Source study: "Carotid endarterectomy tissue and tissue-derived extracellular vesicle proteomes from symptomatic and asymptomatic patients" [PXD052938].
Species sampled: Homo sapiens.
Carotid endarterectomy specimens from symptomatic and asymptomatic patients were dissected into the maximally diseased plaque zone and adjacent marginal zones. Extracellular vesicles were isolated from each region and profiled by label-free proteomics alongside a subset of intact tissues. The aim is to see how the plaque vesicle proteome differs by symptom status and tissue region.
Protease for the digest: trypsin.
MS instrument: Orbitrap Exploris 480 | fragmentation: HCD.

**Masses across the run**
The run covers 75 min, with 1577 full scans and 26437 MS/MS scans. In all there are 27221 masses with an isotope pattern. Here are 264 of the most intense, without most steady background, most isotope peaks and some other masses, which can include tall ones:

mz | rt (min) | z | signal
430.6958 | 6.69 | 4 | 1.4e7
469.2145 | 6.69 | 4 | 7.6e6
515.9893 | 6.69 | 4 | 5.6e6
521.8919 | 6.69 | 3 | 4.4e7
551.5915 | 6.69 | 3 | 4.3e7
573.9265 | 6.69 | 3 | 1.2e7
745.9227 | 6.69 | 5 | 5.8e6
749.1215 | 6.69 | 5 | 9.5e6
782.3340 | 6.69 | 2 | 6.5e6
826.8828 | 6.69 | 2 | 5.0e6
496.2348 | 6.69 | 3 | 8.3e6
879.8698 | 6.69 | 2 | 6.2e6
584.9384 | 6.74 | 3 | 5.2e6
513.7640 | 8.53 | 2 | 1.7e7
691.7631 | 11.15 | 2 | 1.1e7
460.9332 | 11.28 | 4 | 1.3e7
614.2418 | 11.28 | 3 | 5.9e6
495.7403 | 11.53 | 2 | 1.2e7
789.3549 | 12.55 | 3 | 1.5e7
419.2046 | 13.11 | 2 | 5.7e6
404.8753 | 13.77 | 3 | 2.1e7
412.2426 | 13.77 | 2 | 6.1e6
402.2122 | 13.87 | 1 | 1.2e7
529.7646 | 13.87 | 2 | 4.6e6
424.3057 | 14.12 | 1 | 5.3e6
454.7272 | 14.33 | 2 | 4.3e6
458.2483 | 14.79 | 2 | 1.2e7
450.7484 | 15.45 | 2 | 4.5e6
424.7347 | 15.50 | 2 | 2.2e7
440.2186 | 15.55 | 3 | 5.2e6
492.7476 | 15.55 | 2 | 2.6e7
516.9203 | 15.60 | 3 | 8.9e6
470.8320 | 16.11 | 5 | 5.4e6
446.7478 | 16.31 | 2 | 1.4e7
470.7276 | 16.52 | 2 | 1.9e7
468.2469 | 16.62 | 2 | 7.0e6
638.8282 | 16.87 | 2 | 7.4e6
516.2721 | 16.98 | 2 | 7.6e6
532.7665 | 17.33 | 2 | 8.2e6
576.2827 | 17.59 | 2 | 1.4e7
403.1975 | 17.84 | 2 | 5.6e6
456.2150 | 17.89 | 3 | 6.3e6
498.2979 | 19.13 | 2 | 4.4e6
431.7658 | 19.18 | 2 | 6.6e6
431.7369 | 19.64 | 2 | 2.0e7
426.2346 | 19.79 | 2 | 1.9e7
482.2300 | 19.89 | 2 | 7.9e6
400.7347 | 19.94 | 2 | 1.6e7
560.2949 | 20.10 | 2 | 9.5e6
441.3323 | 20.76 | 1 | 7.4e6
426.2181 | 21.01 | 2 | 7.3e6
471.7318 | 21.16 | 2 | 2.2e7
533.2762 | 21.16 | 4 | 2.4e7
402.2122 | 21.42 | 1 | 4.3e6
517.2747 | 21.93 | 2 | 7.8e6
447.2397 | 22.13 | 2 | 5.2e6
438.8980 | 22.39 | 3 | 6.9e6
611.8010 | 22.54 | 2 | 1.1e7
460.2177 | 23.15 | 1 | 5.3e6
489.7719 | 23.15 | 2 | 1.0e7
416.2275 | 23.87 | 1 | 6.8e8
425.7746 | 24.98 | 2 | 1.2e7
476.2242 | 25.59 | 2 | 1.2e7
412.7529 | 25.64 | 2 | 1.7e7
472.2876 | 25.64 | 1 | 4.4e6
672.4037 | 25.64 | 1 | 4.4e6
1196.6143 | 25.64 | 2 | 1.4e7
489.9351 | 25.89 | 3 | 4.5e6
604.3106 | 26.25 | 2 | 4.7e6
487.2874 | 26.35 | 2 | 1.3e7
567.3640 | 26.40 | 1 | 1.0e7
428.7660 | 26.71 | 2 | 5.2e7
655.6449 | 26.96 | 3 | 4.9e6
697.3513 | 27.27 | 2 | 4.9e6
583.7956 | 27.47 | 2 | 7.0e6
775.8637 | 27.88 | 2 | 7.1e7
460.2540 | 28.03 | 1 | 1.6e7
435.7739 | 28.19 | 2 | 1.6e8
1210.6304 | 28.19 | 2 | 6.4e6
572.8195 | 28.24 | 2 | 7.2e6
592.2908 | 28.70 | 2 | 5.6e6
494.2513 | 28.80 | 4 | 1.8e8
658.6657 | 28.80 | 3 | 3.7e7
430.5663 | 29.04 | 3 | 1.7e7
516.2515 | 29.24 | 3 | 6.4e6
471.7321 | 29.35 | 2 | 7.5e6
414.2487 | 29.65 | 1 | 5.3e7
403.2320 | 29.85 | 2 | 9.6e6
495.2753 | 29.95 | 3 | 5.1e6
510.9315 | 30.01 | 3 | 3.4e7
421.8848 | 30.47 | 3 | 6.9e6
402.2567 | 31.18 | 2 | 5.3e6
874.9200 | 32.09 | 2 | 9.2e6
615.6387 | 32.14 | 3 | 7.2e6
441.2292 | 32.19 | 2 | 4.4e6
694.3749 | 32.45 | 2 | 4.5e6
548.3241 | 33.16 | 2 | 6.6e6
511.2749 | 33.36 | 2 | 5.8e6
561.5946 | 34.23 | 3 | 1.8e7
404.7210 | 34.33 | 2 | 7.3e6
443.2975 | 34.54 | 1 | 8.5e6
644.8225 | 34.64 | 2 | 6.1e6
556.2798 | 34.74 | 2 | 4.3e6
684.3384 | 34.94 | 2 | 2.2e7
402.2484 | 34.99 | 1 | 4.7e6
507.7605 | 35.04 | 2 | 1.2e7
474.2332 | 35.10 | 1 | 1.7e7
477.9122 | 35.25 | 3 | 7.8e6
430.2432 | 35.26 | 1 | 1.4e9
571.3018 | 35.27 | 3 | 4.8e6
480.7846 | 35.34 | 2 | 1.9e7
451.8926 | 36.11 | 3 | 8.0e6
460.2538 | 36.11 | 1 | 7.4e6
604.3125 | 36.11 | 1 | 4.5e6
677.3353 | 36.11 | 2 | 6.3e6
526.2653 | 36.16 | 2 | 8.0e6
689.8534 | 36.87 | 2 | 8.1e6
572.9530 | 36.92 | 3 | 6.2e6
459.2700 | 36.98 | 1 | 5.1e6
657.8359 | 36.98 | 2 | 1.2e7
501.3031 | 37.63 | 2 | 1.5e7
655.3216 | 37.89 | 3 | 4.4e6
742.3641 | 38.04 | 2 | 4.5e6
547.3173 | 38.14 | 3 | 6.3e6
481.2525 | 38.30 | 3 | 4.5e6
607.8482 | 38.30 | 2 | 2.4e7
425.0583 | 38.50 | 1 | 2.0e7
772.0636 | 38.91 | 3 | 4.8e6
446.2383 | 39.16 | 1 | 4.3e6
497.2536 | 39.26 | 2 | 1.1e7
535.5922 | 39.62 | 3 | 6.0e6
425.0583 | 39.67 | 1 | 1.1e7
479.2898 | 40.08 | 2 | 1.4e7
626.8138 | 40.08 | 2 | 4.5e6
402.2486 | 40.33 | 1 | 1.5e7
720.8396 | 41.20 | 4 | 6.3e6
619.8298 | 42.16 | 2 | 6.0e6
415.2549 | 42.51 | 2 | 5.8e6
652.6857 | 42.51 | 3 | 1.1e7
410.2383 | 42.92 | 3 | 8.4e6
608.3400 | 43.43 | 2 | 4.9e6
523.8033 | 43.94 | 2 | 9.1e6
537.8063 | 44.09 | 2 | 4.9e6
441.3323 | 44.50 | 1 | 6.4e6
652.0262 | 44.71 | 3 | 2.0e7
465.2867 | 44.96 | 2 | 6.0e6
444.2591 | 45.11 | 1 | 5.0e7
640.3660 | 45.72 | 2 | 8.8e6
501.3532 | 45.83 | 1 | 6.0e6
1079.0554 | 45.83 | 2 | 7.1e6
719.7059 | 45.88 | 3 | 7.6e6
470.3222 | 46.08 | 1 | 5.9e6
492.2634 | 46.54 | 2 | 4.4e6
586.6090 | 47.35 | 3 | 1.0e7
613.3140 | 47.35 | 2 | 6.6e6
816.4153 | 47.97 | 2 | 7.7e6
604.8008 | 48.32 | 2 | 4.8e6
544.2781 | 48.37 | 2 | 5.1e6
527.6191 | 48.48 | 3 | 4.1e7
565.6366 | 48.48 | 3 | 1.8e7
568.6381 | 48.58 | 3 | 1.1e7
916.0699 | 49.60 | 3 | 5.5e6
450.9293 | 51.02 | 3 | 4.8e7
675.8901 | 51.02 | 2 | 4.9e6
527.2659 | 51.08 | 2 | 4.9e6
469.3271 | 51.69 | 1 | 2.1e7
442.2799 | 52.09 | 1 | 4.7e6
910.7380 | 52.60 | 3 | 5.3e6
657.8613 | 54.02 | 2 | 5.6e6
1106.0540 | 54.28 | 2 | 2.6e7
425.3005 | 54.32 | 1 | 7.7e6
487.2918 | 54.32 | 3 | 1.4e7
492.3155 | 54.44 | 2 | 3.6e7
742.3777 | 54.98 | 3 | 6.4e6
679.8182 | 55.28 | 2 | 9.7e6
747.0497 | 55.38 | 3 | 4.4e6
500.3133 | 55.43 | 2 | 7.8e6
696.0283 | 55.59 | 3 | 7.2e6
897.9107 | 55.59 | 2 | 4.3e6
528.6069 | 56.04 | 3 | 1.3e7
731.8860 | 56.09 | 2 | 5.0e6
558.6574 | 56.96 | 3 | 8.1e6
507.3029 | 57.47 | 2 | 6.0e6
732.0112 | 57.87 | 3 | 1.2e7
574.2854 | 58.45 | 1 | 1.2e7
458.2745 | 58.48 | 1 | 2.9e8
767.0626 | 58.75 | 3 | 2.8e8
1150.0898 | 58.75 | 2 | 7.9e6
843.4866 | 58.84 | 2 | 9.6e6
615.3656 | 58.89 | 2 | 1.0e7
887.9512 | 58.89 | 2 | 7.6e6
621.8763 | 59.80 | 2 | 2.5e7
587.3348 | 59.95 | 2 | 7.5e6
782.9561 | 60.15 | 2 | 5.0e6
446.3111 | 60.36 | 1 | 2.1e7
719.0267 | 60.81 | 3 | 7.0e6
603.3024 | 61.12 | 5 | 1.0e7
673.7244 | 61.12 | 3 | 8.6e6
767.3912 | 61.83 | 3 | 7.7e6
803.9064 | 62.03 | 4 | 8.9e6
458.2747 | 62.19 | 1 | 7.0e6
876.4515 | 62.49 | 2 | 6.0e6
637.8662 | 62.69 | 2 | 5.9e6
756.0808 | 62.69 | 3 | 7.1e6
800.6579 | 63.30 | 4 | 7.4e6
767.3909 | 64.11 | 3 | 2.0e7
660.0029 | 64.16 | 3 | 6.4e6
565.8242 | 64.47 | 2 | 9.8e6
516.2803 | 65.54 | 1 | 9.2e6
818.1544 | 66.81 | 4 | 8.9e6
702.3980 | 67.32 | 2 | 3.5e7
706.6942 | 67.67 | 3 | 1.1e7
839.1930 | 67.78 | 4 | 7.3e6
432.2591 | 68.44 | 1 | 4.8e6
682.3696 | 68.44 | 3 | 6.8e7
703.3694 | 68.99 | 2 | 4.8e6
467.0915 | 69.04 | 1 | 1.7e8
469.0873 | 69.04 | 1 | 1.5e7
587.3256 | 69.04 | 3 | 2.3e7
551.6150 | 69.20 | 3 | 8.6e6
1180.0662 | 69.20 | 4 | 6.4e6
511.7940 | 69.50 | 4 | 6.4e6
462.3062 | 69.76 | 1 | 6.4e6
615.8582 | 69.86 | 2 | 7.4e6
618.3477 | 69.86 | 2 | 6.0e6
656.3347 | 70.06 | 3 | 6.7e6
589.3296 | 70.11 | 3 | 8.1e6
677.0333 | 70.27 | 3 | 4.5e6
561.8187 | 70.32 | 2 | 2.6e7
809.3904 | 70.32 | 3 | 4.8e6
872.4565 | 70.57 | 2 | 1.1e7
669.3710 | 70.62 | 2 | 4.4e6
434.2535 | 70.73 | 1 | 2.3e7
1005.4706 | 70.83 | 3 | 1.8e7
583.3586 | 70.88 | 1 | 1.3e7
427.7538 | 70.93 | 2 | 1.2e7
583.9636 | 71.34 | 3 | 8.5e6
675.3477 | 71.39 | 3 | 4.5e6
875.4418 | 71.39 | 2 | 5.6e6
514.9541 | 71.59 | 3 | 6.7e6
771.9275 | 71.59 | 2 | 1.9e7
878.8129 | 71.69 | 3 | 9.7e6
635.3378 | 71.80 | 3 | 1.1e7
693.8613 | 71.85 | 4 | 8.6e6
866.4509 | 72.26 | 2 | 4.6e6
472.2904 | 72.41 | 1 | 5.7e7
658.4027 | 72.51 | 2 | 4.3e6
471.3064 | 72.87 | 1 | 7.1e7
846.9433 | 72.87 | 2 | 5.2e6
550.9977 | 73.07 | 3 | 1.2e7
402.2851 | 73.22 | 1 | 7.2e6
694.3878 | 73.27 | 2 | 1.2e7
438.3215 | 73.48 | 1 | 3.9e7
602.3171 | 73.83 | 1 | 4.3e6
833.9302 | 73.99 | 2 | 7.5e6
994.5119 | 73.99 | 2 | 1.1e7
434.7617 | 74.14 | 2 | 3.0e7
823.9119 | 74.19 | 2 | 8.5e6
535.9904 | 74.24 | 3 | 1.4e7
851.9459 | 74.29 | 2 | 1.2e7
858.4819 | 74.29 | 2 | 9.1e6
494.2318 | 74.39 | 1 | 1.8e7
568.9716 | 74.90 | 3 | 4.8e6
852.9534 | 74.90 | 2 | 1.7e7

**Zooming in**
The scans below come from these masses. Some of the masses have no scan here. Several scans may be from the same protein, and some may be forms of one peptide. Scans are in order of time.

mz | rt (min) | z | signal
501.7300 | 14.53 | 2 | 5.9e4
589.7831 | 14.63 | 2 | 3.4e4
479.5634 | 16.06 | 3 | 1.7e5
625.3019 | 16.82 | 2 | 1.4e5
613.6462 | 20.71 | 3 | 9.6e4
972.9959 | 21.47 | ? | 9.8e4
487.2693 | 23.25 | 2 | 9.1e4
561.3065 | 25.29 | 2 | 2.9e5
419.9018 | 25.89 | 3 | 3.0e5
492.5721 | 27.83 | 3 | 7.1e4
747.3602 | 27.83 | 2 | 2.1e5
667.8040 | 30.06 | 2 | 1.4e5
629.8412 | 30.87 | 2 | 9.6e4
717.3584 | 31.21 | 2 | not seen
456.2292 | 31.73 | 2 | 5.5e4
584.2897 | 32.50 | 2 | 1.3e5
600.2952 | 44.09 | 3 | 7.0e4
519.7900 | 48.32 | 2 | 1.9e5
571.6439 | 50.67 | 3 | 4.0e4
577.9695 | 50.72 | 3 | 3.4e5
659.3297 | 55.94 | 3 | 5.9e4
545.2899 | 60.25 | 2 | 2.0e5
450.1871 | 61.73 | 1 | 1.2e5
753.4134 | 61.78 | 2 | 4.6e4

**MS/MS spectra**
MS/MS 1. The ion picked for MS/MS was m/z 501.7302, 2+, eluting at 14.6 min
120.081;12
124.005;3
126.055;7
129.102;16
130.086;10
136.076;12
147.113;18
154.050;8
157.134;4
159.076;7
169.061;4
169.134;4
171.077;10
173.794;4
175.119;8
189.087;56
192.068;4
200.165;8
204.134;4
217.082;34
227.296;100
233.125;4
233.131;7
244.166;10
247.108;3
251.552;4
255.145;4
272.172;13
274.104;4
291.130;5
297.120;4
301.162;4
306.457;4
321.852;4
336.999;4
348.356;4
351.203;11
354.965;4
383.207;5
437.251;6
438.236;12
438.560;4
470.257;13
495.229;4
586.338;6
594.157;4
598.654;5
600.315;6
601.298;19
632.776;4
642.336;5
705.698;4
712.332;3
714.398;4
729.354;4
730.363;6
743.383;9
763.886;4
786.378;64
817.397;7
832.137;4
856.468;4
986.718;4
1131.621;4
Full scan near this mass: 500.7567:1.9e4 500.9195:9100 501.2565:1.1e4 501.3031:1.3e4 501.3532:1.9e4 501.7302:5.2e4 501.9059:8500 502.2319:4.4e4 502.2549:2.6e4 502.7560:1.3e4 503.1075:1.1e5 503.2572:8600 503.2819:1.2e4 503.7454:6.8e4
Peak annotations: 120.081 -> imm(F) | 129.102 -> y(1)-H2O | 130.086 -> y(1)-NH3 | 136.076 -> imm(Y) | 147.113 -> y(1) | 189.087 -> a(2) | 217.082 -> b(2) | 274.104 -> b(3) | 351.203 -> y(3) | 438.236 -> y(4) | 601.298 -> y(5) | 712.332 -> y(6)-NH3 | 729.354 -> y(6) | 786.378 -> y(7)
Peptide: SEGQYSGFK
Conf.: 0.99

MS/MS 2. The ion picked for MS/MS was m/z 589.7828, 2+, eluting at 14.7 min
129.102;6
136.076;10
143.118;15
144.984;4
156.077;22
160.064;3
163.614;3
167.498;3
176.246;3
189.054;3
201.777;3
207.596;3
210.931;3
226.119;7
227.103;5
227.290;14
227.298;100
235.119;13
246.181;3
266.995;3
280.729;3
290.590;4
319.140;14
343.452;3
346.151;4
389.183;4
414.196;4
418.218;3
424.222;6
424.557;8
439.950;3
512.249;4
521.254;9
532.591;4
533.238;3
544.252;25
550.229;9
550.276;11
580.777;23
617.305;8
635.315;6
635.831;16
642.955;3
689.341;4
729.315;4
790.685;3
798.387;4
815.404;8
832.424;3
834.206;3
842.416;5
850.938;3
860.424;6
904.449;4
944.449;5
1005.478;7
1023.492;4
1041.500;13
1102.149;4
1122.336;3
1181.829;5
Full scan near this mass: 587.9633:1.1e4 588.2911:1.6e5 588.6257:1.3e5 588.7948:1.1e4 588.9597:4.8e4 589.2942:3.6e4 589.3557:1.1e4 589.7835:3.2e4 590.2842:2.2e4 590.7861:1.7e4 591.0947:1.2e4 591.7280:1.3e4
Peak annotations: 136.076 -> imm(Y) | 156.077 -> y(1) | 235.119 -> b(2) | 319.140 -> y(2) | 346.151 -> b(3)-H2O | 389.183 -> internal PQY | 512.249 -> b(9)²⁺ | 521.254 -> y(9)²⁺ | 544.252 -> y(4) | 580.777 -> parent-H2O²⁺ | 617.305 -> b(6)-H2O | 635.315 -> b(6) | 815.404 -> y(7) | 842.416 -> b(8)-H2O | 860.424 -> b(8) | 944.449 -> y(8) | 1005.478 -> b(9)-H2O | 1023.492 -> b(9) | 1041.500 -> y(9)
Peptide: HPEATVPQYH
Conf.: 0.99

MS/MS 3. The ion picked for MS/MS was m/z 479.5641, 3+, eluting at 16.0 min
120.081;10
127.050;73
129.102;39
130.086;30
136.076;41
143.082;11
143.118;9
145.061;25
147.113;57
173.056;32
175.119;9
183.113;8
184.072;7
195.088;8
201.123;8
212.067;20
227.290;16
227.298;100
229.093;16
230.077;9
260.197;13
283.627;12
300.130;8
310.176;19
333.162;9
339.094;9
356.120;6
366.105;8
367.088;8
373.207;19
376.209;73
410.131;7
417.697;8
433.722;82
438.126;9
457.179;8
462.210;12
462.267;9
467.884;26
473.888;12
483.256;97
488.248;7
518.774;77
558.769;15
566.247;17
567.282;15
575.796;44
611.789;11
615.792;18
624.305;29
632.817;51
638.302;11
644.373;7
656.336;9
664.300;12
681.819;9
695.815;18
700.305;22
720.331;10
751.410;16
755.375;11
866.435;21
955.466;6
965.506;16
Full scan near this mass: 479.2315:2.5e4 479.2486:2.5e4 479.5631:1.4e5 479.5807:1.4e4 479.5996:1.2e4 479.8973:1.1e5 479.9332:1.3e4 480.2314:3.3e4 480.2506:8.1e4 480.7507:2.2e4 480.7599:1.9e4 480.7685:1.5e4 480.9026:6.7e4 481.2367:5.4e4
Peak annotations: 129.102 -> y(1)-H2O | 130.086 -> y(1)-NH3 | 136.076 -> imm(Y) | 145.061 -> a(2) | 147.113 -> y(1) | 173.056 -> b(2) | 229.093 -> internal NN | 230.077 -> internal DN | 300.130 -> internal NNA | 310.176 -> y(2) | 376.209 -> y(6)²⁺ | 433.722 -> y(7)²⁺ | 473.888 -> parent-NH3³⁺ | 483.256 -> y(8)²⁺ | 518.774 -> y(9)²⁺ | 567.282 -> y(10)-NH3²⁺ | 575.796 -> y(10)²⁺ | 624.305 -> y(11)-NH3²⁺ | 632.817 -> y(11)²⁺ | 681.819 -> y(12)-NH3²⁺ | 751.410 -> y(6) | 866.435 -> y(7) | 965.506 -> y(8)
Peptide: GDNNAVDDRGLYK
Conf.: 0.99

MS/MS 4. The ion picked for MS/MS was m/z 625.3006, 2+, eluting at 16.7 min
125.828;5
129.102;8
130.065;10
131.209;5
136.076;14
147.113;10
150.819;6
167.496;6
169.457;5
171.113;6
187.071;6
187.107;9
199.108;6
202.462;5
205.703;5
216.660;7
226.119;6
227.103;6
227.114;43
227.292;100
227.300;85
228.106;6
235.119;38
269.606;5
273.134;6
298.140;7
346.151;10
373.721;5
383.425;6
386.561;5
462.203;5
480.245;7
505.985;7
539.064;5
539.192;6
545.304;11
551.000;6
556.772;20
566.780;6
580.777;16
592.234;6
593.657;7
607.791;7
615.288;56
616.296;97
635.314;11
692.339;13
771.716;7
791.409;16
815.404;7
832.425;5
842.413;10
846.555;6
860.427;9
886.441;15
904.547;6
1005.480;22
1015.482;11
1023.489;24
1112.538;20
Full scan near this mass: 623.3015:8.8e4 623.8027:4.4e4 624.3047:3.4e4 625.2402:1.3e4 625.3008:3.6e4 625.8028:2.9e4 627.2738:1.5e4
Compared with scan 2, this peptide measures about 71.04 Da heavier. The peaks in common include scan 2's b(2), b(6), b(8) and b(9). Moved by the same mass: scan 2's y(1) to 227.114 (y(2) here), y(4) to 615.288 (y(5) here), y(7) to 886.441 (y(8) here), y(8) to 1015.482 (y(9) here), y(9) to 1112.538 (y(10) here).
Peak annotations: 136.076 -> imm(Y) | 199.108 -> internal PE-CO | 226.119 -> internal PQ | 227.103 -> internal PE | 227.114 -> y(2) | 235.119 -> b(2) | 298.140 -> internal PEA | 346.151 -> b(3)-H2O | 556.772 -> y(10)²⁺ | 580.777 -> b(10)²⁺ | 615.288 -> y(5) | 616.296 -> parent-H2O²⁺ | 635.314 -> b(6) | 815.404 -> y(7) | 832.425 -> a(8) | 842.413 -> b(8)-H2O | 860.427 -> b(8) | 886.441 -> y(8) | 1005.480 -> b(9)-H2O | 1015.482 -> y(9) | 1023.489 -> b(9) | 1112.538 -> y(10)
Peptide: HPEATVPQYHA
Conf.: 0.99

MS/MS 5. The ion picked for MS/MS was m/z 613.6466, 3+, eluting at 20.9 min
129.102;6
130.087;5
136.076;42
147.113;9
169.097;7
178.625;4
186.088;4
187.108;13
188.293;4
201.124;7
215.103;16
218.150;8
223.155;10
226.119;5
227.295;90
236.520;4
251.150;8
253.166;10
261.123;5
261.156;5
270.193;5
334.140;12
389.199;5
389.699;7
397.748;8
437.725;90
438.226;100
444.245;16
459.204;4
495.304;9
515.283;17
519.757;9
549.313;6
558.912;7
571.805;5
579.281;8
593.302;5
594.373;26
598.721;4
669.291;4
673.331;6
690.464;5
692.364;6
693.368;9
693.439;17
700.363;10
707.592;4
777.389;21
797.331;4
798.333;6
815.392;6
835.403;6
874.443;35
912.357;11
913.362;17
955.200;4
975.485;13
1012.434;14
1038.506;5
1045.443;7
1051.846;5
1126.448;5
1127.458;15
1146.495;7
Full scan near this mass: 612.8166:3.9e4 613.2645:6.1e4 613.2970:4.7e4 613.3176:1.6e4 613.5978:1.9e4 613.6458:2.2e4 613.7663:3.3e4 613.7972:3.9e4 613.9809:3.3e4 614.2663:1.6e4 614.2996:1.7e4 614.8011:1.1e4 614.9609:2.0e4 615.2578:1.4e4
Peak annotations: 129.102 -> y(1)-H2O | 130.087 -> y(1)-NH3 | 147.113 -> y(1) | 201.124 -> y(2)-NH3 | 218.150 -> y(2) | 253.166 -> b(2)-NH3 | 270.193 -> b(2) | 397.748 -> b(7)²⁺ | 444.245 -> y(4) | 495.304 -> b(4) | 515.283 -> y(5) | 594.373 -> b(5) | 693.439 -> b(6) | 700.363 -> y(7) | 815.392 -> y(8) | 1045.443 -> y(10) | 1146.495 -> y(11)
Peptide: LRPQVVTDDDGQAPEAK
Conf.: 0.99

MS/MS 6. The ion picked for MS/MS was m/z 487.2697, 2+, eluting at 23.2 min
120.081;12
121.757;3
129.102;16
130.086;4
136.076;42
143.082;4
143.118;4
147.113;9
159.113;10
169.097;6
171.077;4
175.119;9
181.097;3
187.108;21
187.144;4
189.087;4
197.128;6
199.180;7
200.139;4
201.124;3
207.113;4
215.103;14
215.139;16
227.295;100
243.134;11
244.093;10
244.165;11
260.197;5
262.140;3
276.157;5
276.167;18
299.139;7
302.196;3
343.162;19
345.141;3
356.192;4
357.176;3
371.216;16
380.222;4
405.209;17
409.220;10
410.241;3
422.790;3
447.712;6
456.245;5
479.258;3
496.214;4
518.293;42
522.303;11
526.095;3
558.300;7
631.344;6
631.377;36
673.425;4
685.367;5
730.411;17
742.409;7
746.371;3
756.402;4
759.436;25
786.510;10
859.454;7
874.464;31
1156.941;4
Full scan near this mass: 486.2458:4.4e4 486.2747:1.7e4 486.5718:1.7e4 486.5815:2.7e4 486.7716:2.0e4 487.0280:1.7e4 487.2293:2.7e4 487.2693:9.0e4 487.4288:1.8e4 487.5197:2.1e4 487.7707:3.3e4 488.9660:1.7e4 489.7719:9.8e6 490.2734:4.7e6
Peak annotations: 175.119 -> y(1) | 187.108 -> a(2) | 215.103 -> b(2) | 276.167 -> y(2) | 343.162 -> b(3) | 357.176 -> internal DQI | 371.216 -> y(6)-H2O²⁺ | 380.222 -> y(6)²⁺ | 405.209 -> y(3) | 456.245 -> b(4) | 518.293 -> y(4) | 631.377 -> y(5) | 742.409 -> y(6)-NH3 | 759.436 -> y(6) | 874.464 -> y(7)
Peptide: VDQILETR
Conf.: 0.99

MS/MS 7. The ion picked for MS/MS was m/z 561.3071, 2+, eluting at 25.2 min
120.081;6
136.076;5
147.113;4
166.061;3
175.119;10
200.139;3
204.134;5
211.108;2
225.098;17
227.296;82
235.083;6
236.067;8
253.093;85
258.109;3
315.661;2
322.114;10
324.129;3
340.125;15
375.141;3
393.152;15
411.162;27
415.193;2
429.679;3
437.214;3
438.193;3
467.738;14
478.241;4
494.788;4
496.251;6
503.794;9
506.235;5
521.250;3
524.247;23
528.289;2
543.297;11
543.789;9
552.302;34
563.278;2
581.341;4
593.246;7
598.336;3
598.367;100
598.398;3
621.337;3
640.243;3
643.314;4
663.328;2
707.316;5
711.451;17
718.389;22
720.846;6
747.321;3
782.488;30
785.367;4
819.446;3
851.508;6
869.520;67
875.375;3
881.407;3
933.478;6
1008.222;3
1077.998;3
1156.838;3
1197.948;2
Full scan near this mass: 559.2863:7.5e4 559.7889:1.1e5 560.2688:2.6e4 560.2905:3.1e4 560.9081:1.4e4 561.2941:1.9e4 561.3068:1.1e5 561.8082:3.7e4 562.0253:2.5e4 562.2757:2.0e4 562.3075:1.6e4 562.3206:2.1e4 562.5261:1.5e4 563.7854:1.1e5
Peak annotations: 175.119 -> y(1) | 225.098 -> a(2) | 235.083 -> b(2)-H2O | 253.093 -> b(2) | 322.114 -> b(3)-H2O | 340.125 -> b(3) | 393.152 -> b(4)-H2O | 411.162 -> b(4) | 494.788 -> y(9)-H2O²⁺ | 496.251 -> a(5) | 503.794 -> y(9)²⁺ | 506.235 -> b(5)-H2O | 524.247 -> b(5) | 552.302 -> parent-H2O²⁺ | 581.341 -> y(5)-NH3 | 598.367 -> y(5) | 711.451 -> y(6) | 782.488 -> y(7) | 851.508 -> y(8)-H2O | 869.520 -> y(8)
Peptide: DHSAIPVINR
Conf.: 0.99

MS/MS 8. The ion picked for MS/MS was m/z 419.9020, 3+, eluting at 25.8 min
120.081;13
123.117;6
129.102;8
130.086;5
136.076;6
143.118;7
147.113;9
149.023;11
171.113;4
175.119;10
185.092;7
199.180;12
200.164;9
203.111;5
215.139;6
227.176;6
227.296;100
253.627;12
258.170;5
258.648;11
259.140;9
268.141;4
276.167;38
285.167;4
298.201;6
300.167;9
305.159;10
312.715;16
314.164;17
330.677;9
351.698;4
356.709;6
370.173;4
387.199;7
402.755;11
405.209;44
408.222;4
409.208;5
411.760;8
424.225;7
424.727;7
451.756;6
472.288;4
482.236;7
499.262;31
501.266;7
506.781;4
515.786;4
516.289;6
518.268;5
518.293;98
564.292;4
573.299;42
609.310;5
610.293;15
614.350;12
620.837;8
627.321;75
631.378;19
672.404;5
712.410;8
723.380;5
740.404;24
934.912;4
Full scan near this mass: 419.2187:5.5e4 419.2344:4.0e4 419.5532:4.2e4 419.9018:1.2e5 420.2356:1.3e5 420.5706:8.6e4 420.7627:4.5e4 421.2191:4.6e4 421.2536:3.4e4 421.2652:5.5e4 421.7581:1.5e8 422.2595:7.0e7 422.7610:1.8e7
Relative to scan 6, this peptide measures about 284.16 Da heavier. Shared peaks include scan 6's y(1), y(2), y(3), y(4) and y(5). Moved by the same mass: scan 6's b(2) to 499.262 (b(4) here), b(3) to 627.321 (b(5) here), b(4) to 740.404 (b(6) here).
Peak annotations: 175.119 -> y(1) | 199.180 -> internal IL-CO | 203.111 -> y(3)²⁺ | 227.176 -> internal IL | 259.140 -> y(2)-NH3 | 268.141 -> b(2)-NH3 | 276.167 -> y(2) | 285.167 -> b(2) | 305.159 -> b(5)-H2O²⁺ | 314.164 -> b(5)²⁺ | 387.199 -> y(3)-H2O | 405.209 -> y(3) | 482.236 -> b(4)-NH3 | 499.262 -> b(4) | 501.266 -> y(4)-NH3 | 518.293 -> y(4) | 609.310 -> b(5)-H2O | 610.293 -> b(5)-NH3 | 614.350 -> y(5)-NH3 | 627.321 -> b(5) | 631.378 -> y(5) | 712.410 -> a(6) | 723.380 -> b(6)-NH3 | 740.404 -> b(6)
Peptide: QRVDQILETR
Conf.: 0.99

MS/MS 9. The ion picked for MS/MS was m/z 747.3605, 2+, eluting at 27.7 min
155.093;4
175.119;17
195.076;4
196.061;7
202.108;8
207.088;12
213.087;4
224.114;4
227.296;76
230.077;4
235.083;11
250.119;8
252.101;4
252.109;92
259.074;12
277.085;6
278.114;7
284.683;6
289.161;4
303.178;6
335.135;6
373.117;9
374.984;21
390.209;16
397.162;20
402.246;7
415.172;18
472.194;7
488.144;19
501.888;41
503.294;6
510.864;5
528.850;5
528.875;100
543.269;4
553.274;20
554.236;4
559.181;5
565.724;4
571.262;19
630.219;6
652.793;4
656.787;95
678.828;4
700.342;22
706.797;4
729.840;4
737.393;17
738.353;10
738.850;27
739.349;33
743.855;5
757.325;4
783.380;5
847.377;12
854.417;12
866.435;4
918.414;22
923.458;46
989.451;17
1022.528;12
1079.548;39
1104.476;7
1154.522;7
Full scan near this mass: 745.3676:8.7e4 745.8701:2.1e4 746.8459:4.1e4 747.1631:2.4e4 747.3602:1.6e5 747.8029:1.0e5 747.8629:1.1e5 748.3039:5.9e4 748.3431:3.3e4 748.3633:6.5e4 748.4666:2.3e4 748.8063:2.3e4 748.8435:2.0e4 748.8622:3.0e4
Peak annotations: 175.119 -> y(1) | 224.114 -> a(2) | 235.083 -> b(2)-NH3 | 252.109 -> b(2) | 303.178 -> y(2) | 335.135 -> internal NYG | 397.162 -> b(3)-H2O | 402.246 -> y(3) | 415.172 -> b(3) | 472.194 -> b(4) | 503.294 -> y(4) | 543.269 -> a(5) | 554.236 -> b(5)-NH3 | 571.262 -> b(5) | 678.828 -> y(12)²⁺ | 737.393 -> y(6) | 738.353 -> parent-H2O²⁺ | 738.850 -> parent-NH3²⁺ | 739.349 -> parent-NH3²⁺+i | 757.325 -> b(7) | 866.435 -> y(7) | 923.458 -> y(8) | 1022.528 -> y(9) | 1079.548 -> y(10)
Peptide: HNYGVGESFTVQR
Conf.: 0.99
Likely also present: EM[+15.9949]NDAAM[+15.9949]FYTNR (2+), giving 277.085 -> b(2) | 289.161 -> y(2) | 390.209 -> y(3) | 553.274 -> y(4) | 700.342 -> y(5) | 847.377 -> y(6) | 918.414 -> y(7) | 989.451 -> y(8) | 1104.476 -> y(9)

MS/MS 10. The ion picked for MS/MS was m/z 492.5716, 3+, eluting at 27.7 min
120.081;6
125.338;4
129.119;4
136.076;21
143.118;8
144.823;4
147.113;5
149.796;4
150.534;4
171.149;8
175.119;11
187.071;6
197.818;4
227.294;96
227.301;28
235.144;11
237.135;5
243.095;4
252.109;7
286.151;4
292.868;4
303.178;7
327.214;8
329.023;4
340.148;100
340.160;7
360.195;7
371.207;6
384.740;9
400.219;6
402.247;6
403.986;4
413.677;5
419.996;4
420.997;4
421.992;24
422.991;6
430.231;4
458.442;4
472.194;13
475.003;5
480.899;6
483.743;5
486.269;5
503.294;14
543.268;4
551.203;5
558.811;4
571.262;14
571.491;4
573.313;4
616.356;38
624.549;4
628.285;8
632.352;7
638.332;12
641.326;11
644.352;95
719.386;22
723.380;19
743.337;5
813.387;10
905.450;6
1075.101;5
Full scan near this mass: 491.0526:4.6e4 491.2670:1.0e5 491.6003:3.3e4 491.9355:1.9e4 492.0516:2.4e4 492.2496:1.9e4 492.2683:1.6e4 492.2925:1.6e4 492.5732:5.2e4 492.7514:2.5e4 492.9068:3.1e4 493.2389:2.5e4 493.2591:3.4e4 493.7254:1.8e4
Against scan 9, the neutral mass is about 18.01 Da lighter. Shared peaks include that scan's b(2), b(4), b(5), y(1), y(2), y(3) and y(4). Shifted by that mass: scan 9's y(6) to 719.386, y(8) to 905.450.
Peak annotations: 120.081 -> imm(F) | 136.076 -> imm(Y) | 175.119 -> y(1) | 252.109 -> b(2) | 286.151 -> y(2)-NH3 | 303.178 -> y(2) | 360.195 -> y(6)²⁺ | 402.247 -> y(3) | 413.677 -> b(8)²⁺ | 472.194 -> b(4) | 486.269 -> y(4)-NH3 | 503.294 -> y(4) | 543.268 -> a(5) | 571.262 -> b(5) | 628.285 -> b(6) | 632.352 -> y(5)-H2O | 719.386 -> y(6) | 905.450 -> y(8)
Peptide: HNYGVGES[-18.0106]FTVQR
Conf.: 0.85

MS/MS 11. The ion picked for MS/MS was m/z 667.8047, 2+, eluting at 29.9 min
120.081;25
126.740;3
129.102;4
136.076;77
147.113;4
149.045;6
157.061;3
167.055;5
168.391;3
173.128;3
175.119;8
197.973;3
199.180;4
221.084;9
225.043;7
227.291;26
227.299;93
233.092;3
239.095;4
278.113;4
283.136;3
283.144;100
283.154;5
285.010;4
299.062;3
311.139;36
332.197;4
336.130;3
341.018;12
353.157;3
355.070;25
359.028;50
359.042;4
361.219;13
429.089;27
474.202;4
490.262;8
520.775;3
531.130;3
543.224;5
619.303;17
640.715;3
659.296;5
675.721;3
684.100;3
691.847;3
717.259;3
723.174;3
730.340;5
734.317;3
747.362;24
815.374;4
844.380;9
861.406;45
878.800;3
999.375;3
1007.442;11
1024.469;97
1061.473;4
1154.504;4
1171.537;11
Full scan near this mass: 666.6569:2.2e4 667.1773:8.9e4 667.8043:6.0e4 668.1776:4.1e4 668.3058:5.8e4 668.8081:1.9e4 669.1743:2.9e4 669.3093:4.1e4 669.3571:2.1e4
Peak annotations: 120.081 -> imm(F) | 136.076 -> imm(Y) | 175.119 -> y(1) | 278.113 -> internal YN | 283.144 -> a(2) | 311.139 -> b(2) | 361.219 -> y(3) | 474.202 -> b(3) | 490.262 -> y(4) | 619.303 -> y(5) | 659.296 -> parent-NH3²⁺ | 730.340 -> y(6)-NH3 | 747.362 -> y(6) | 844.380 -> y(7)-NH3 | 861.406 -> y(7) | 1007.442 -> y(8)-NH3 | 1024.469 -> y(8) | 1154.504 -> y(9)-NH3 | 1171.537 -> y(9)
Peptide: YFYNQEESVR
Conf.: 0.99

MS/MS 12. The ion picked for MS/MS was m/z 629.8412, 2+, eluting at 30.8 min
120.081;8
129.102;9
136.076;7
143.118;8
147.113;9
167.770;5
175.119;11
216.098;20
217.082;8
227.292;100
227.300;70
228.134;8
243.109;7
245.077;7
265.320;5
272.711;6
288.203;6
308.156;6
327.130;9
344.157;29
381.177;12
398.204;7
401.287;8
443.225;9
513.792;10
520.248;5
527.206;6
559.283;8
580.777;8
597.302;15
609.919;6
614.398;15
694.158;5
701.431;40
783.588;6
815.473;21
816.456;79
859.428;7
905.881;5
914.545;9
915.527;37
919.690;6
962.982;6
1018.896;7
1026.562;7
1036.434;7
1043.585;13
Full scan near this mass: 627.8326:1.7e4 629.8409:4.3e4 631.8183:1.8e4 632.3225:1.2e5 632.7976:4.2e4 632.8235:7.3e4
Peak annotations: 175.119 -> y(1) | 216.098 -> b(2) | 228.134 -> internal QV | 243.109 -> internal NQ | 288.203 -> y(2) | 327.130 -> b(3)-NH3 | 344.157 -> b(3) | 401.287 -> y(3) | 443.225 -> b(4) | 614.398 -> y(6) | 701.431 -> y(7) | 816.456 -> y(8) | 915.527 -> y(9) | 1026.562 -> y(10)-NH3 | 1043.585 -> y(10)
Peptide: TNQVN[+0.9840]SGGVLLR
Conf.: 0.99

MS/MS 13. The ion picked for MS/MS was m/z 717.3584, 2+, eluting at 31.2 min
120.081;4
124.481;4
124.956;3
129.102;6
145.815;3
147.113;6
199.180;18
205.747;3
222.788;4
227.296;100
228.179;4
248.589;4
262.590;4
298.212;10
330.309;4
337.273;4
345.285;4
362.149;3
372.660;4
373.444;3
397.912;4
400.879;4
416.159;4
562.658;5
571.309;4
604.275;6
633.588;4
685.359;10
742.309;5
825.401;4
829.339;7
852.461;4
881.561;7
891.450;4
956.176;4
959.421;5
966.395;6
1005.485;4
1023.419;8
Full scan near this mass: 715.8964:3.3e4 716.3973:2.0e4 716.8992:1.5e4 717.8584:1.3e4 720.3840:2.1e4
Peak annotations: 120.081 -> imm(F) | 129.102 -> y(1)-H2O | 147.113 -> y(1) | 199.180 -> a(2) | 298.212 -> b(3) | 604.275 -> y(11)²⁺ | 685.359 -> parent-CH4SO²⁺ | 742.309 -> y(6) | 829.339 -> y(7) | 959.421 -> y(9)-CH4SO | 966.395 -> y(8) | 1023.419 -> y(9)
Peptide: IIALGHSGFEM[+15.9949]DK
Conf.: 0.99

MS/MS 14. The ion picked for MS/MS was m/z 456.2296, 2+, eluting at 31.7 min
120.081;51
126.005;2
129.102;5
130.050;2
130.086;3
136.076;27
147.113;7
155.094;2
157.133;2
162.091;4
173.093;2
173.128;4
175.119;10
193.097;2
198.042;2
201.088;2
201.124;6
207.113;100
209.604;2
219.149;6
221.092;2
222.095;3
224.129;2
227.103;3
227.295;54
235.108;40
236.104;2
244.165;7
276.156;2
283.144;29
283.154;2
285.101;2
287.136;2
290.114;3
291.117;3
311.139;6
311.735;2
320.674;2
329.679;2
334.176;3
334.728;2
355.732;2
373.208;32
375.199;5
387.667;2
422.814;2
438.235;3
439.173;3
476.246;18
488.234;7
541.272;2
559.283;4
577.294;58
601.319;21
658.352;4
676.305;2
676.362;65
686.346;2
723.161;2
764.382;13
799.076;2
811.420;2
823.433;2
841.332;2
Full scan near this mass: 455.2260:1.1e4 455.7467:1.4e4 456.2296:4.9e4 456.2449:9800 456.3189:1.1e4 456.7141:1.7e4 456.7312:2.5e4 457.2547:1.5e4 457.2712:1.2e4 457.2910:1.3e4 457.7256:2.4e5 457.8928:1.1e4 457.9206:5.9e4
Peak annotations: 120.081 -> imm(F) | 129.102 -> y(1)-H2O | 130.086 -> y(1)-NH3 | 136.076 -> imm(Y) | 147.113 -> y(1) | 276.156 -> y(2) | 283.144 -> a(2) | 311.139 -> b(2) | 373.208 -> y(3) | 488.234 -> y(4) | 601.319 -> y(5) | 764.382 -> y(6)
Peptide: FYIDPEK
Conf.: 0.99

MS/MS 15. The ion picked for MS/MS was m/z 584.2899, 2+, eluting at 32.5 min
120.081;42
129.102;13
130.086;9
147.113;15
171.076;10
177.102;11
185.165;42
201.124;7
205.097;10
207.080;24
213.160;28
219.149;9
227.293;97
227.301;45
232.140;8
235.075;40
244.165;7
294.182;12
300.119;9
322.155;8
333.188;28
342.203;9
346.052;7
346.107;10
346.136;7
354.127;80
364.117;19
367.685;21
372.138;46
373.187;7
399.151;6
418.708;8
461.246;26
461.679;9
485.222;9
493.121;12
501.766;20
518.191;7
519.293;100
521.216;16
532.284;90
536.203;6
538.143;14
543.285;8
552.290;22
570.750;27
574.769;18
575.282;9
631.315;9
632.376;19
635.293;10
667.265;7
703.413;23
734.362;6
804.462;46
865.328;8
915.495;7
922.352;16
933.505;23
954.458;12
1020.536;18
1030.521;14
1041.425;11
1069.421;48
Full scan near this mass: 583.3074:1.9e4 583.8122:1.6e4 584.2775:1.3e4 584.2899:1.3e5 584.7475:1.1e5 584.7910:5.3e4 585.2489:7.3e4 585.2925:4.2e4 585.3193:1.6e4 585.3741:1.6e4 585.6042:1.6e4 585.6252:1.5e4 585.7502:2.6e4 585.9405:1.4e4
Peak annotations: 120.081 -> imm(F) | 129.102 -> y(1)-H2O | 130.086 -> y(1)-NH3 | 147.113 -> y(1) | 171.076 -> b(2)-CH4SO | 207.080 -> a(2) | 235.075 -> b(2) | 294.182 -> y(2) | 300.119 -> b(3)-CH4SO | 346.107 -> b(3)-H2O | 364.117 -> b(3) | 373.187 -> internal PGAF | 501.766 -> y(10)-H2O²⁺ | 518.191 -> b(5)-H2O | 519.293 -> y(5) | 536.203 -> b(5) | 552.290 -> parent-CH4SO²⁺ | 575.282 -> parent-H2O²⁺ | 632.376 -> y(6) | 703.413 -> y(7) | 804.462 -> y(8) | 915.495 -> y(9)-H2O | 933.505 -> y(9) | 1020.536 -> y(10)
Peptide: M[+15.9949]SETALPGAFK
Conf.: 0.99

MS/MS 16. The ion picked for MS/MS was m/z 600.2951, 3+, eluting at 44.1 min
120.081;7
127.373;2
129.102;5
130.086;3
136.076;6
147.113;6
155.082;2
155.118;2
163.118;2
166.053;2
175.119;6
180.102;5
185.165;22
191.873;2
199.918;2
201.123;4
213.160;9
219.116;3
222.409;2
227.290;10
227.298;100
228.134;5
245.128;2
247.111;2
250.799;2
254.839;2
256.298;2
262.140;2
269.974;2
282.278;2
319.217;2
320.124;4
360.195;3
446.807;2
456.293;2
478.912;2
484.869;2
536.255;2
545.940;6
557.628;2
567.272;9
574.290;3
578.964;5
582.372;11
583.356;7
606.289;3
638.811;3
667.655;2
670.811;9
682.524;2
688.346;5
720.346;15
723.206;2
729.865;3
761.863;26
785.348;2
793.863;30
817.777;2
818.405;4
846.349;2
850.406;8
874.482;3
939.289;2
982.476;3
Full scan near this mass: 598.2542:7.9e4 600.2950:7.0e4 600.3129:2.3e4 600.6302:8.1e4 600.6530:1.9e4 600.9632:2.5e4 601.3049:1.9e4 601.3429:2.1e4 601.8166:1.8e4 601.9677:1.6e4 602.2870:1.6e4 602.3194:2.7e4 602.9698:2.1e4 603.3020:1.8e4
Peak annotations: 120.081 -> imm(F) | 129.102 -> y(1)-H2O | 130.086 -> y(1)-NH3 | 147.113 -> y(1) | 185.165 -> a(2) | 213.160 -> b(2) | 262.140 -> y(2) | 360.195 -> b(3) | 567.272 -> y(13)³⁺ | 574.290 -> y(9)-CH4SO²⁺ | 578.964 -> parent-CH4SO³⁺ | 606.289 -> y(9)²⁺ | 638.811 -> y(10)-CH4SO²⁺ | 670.811 -> y(10)²⁺ | 688.346 -> y(11)-CH4SO²⁺ | 720.346 -> y(11)²⁺ | 761.863 -> y(12)-CH4SO²⁺ | 785.348 -> y(12)-NH3²⁺ | 793.863 -> y(12)²⁺ | 818.405 -> y(13)-CH4SO²⁺ | 850.406 -> y(13)²⁺
Peptide: VLM[+15.9949]VELFM[+15.9949]REEQDK
Conf.: 0.99

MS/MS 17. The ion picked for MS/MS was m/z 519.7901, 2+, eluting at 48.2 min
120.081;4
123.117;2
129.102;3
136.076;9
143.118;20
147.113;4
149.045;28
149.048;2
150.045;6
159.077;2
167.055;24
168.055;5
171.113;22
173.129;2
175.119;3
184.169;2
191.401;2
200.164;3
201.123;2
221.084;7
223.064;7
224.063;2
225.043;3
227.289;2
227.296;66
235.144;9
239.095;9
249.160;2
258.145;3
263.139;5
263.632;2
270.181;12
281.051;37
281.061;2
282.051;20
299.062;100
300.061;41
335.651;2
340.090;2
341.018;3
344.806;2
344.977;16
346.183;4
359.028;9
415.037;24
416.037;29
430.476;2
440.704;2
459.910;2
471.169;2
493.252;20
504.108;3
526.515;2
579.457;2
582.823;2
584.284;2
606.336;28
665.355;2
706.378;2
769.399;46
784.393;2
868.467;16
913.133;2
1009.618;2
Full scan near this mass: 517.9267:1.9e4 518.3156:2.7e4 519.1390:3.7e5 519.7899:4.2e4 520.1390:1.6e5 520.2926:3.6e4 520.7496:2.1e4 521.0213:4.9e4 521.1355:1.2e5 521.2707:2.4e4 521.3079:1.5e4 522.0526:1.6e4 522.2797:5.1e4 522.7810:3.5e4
Peak annotations: 120.081 -> imm(F) | 136.076 -> imm(Y) | 143.118 -> a(2) | 171.113 -> b(2) | 175.119 -> y(1) | 270.181 -> b(3) | 346.183 -> y(3) | 493.252 -> y(4) | 606.336 -> y(5) | 769.399 -> y(6) | 868.467 -> y(7)
Peptide: GIVYIFNGR
Conf.: 0.99

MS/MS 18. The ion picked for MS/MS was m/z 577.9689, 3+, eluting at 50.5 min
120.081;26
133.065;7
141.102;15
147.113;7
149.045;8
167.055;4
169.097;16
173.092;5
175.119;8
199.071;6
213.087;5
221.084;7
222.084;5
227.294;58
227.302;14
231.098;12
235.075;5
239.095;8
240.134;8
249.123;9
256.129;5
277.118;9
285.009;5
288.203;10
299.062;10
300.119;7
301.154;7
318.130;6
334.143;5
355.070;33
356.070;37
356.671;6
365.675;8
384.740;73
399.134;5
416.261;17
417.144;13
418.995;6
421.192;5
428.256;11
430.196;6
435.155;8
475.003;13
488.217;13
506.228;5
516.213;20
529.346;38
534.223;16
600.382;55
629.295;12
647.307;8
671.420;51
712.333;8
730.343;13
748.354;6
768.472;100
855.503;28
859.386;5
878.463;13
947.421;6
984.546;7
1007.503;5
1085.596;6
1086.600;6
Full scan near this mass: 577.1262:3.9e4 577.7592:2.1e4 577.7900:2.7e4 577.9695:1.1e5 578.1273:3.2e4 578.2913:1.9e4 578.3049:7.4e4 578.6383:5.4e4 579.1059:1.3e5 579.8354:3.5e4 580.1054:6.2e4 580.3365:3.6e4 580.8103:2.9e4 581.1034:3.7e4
Peak annotations: 141.102 -> internal PA-CO | 169.097 -> internal PA | 173.092 -> a(2) | 175.119 -> y(1) | 213.087 -> internal TE-H2O | 231.098 -> internal TE | 235.075 -> internal SM[+15.9949] | 240.134 -> internal PAA | 256.129 -> internal SPA | 288.203 -> y(2) | 300.119 -> internal TES-H2O | 318.130 -> internal TES | 334.143 -> internal SM[+15.9949]V | 384.740 -> y(7)²⁺ | 416.261 -> y(3) | 417.144 -> b(4)-H2O | 428.256 -> y(8)²⁺ | 435.155 -> b(4) | 506.228 -> a(5) | 516.213 -> b(5)-H2O | 529.346 -> y(4) | 534.223 -> b(5) | 600.382 -> y(5) | 629.295 -> b(6)-H2O | 647.307 -> b(6) | 671.420 -> y(6) | 730.343 -> b(7)-H2O | 748.354 -> b(7) | 768.472 -> y(7) | 855.503 -> y(8) | 859.386 -> b(8)-H2O | 984.546 -> y(9) | 1085.596 -> y(10) | 1086.600 -> y(10)+i
Peptide: EASM[+15.9949]VITESPAALQLR
Conf.: 0.99

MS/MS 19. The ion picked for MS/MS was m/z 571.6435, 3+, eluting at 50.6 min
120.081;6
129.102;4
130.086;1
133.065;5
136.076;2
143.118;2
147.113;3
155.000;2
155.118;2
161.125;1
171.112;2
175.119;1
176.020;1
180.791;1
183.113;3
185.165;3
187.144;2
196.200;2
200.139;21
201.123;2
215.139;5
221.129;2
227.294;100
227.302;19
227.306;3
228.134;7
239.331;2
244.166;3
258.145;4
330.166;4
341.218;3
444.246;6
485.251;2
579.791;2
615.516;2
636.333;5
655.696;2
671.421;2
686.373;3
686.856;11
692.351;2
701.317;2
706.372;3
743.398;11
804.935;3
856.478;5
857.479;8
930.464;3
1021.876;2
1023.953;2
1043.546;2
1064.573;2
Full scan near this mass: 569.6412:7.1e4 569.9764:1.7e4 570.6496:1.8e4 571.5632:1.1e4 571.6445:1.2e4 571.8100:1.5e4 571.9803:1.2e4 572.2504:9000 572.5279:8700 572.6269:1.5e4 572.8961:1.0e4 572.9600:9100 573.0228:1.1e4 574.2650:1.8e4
Peak annotations: 129.102 -> y(1)-H2O | 130.086 -> y(1)-NH3 | 147.113 -> y(1) | 200.139 -> a(2) | 228.134 -> b(2) | 258.145 -> internal GLS | 330.166 -> internal TLD | 341.218 -> b(3) | 579.791 -> y(11)²⁺ | 636.333 -> y(12)²⁺ | 686.856 -> y(13)²⁺ | 706.372 -> y(7) | 743.398 -> y(14)²⁺ | 930.464 -> y(9) | 1043.546 -> y(10)
Peptide: NLITLDLSHNGLSSTK
Conf.: 0.99

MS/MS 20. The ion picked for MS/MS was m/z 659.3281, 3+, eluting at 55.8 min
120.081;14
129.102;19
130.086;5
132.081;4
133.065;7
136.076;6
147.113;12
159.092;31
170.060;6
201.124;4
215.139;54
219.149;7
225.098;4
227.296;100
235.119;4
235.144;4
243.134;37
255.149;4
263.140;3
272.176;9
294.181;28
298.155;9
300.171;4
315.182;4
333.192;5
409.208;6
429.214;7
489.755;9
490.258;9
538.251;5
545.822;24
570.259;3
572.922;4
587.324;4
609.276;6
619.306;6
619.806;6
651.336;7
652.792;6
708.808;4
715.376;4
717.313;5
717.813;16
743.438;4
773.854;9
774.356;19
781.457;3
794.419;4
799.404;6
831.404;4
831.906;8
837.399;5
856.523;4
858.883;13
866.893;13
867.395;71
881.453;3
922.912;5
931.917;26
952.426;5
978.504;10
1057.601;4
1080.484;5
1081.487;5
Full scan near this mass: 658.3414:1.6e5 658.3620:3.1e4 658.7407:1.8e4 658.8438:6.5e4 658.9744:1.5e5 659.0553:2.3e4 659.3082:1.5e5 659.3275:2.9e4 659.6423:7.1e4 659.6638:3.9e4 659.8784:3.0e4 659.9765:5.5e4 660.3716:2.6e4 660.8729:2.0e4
Peak annotations: 129.102 -> y(1)-H2O | 130.086 -> y(1)-NH3 | 136.076 -> imm(Y) | 147.113 -> y(1) | 159.092 -> imm(W) | 255.149 -> b(4)²⁺ | 298.155 -> b(2)-NH3 | 315.182 -> b(2) | 333.192 -> y(2) | 489.755 -> y(8)²⁺ | 490.258 -> y(8)²⁺+i | 570.259 -> internal PPM[+15.9949]ID | 794.419 -> y(6) | 799.404 -> y(14)-CH4SO²⁺ | 831.404 -> y(14)²⁺ | 831.906 -> y(14)²⁺+i | 881.453 -> y(7) | 978.504 -> y(8)
Peptide: WKPPM[+15.9949]IDNPSYQGIWK
Conf.: 0.70
Close rivals: WKP[+15.9949]PMIDNPSYQGIWK (0.10); WKPP[+15.9949]MIDNPSYQGIWK (0.10)
The doubt is over which residue is modified.

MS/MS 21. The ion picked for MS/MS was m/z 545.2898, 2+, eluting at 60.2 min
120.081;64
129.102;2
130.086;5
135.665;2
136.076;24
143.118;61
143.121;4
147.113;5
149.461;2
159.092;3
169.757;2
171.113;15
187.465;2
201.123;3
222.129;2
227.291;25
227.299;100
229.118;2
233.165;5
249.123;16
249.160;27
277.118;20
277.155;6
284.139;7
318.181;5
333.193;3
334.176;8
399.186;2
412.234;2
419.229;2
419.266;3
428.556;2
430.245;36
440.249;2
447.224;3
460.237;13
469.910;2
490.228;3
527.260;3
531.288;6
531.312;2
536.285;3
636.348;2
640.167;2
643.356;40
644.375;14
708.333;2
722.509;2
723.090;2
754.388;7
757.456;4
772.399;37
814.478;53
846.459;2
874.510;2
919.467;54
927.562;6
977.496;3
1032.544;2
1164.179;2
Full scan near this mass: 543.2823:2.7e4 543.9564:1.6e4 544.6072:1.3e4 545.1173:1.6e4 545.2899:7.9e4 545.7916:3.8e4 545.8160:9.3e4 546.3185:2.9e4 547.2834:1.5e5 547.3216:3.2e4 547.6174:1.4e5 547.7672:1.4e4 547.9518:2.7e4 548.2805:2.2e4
Peak annotations: 120.081 -> imm(F) | 129.102 -> y(1)-H2O | 130.086 -> y(1)-NH3 | 143.118 -> a(2) | 147.113 -> y(1) | 159.092 -> imm(W) | 171.113 -> b(2) | 201.123 -> internal EV-CO | 229.118 -> internal EV | 249.123 -> internal FE-CO | 277.118 -> internal FE | 284.139 -> internal PW | 318.181 -> b(3) | 333.193 -> y(2) | 412.234 -> y(3)-H2O | 419.229 -> a(4) | 430.245 -> y(3) | 447.224 -> b(4) | 460.237 -> y(7)²⁺ | 490.228 -> internal FEVN | 527.260 -> y(4)-NH3 | 536.285 -> parent-H2O²⁺ | 643.356 -> y(5) | 754.388 -> y(6)-H2O | 772.399 -> y(6) | 919.467 -> y(7) | 1032.544 -> y(8)
Peptide: GLFEVNPWK
Conf.: 0.99
Likely also present: YLGLLENLR (2+), giving 277.155 -> b(2) | 334.176 -> b(3) | 531.288 -> y(4) | 644.375 -> y(5) | 757.456 -> y(6) | 814.478 -> y(7) | 927.562 -> y(8)

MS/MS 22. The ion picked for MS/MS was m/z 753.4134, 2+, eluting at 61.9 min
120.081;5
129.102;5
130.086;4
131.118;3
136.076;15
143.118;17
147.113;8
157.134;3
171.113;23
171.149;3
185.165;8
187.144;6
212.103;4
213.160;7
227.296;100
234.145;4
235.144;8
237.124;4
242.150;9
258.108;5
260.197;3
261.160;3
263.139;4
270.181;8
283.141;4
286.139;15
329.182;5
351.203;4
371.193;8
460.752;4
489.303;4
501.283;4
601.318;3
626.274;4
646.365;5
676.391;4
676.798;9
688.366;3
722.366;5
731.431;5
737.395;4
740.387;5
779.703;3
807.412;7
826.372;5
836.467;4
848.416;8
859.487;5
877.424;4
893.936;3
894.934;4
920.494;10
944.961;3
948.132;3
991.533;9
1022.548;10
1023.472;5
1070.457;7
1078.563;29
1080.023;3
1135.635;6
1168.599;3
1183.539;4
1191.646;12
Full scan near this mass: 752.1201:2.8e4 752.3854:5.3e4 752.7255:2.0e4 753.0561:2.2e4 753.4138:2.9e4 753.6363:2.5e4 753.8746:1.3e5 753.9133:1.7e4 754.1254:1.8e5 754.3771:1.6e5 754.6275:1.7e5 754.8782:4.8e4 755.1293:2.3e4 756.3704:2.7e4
Peak annotations: 129.102 -> y(1)-H2O | 130.086 -> y(1)-NH3 | 136.076 -> imm(Y) | 147.113 -> y(1) | 242.150 -> b(2) | 260.197 -> y(2) | 371.193 -> b(3) | 489.303 -> y(4) | 688.366 -> y(11)-NH3²⁺ | 731.431 -> y(6) | 859.487 -> y(7) | 1022.548 -> y(8) | 1135.635 -> y(9)
Peptide: LQEIYQELTQLK
Conf.: 0.99
Likely also present: VADALTNAVAHVDDM[+15.9949]PNALSALSDLHAHK (4+), giving 171.113 -> b(2) | 286.139 -> b(3) | 807.412 -> y(7) | 920.494 -> y(8) | 991.533 -> y(9) | 1078.563 -> y(10) | 1191.646 -> y(11)

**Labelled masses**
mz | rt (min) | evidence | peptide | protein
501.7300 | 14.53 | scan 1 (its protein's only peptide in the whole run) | SEGQYSGFK | P2RX7 (rests on one peptide)
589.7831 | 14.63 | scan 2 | HPEATVPQYH | ITGA7
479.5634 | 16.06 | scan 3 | GDNNAVDDRGLYK | SEC11A (or a close relative)
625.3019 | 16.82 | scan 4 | HPEATVPQYHA | ITGA7
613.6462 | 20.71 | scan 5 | LRPQVVTDDDGQAPEAK | APMAP
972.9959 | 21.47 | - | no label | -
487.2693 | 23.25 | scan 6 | VDQILETR | ITGA7
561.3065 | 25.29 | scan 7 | DHSAIPVINR | ANPEP
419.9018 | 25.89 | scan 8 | QRVDQILETR | ITGA7
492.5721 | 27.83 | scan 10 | HNYGVGES[-18.0106]FTVQR | HLA-DRB3 (or a close relative)
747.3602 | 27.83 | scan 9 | HNYGVGESFTVQR | HLA-DRB3 (or a close relative)
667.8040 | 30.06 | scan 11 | YFYNQEESVR | HLA-DRB1
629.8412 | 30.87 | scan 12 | TNQVN[+0.9840]SGGVLLR | C1QC
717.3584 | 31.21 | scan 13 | IIALGHSGFEM[+15.9949]DK | NT5E
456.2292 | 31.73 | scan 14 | FYIDPEK | CDH13
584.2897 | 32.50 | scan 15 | M[+15.9949]SETALPGAFK | MYH9
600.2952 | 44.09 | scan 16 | VLM[+15.9949]VELFM[+15.9949]REEQDK | ANO1
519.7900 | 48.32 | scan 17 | GIVYIFNGR | ITGAV
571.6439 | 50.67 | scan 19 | NLITLDLSHNGLSSTK | TLR3
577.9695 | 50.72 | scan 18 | EASM[+15.9949]VITESPAALQLR | STOM
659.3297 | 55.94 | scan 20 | WKPPM[+15.9949]IDNPSYQGIWK (site uncertain) | CANX
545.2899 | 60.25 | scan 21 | GLFEVNPWK | APMAP
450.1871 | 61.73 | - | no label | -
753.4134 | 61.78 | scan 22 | LQEIYQELTQLK | CLEC4M (or a close relative)

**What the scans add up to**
- Scans 2, 4, 6 and 8: 4 peptides of Integrin alpha-7 (ITGA7, Q13683). These scans cover residues 148-157 and 1114-1124 of its 1181 residues.
- Scans 5 and 21: 2 peptides of Adipocyte plasma membrane-associated protein (APMAP, Q9HDC9). These scans cover residues 13-29 and 171-179 of its 416 residues.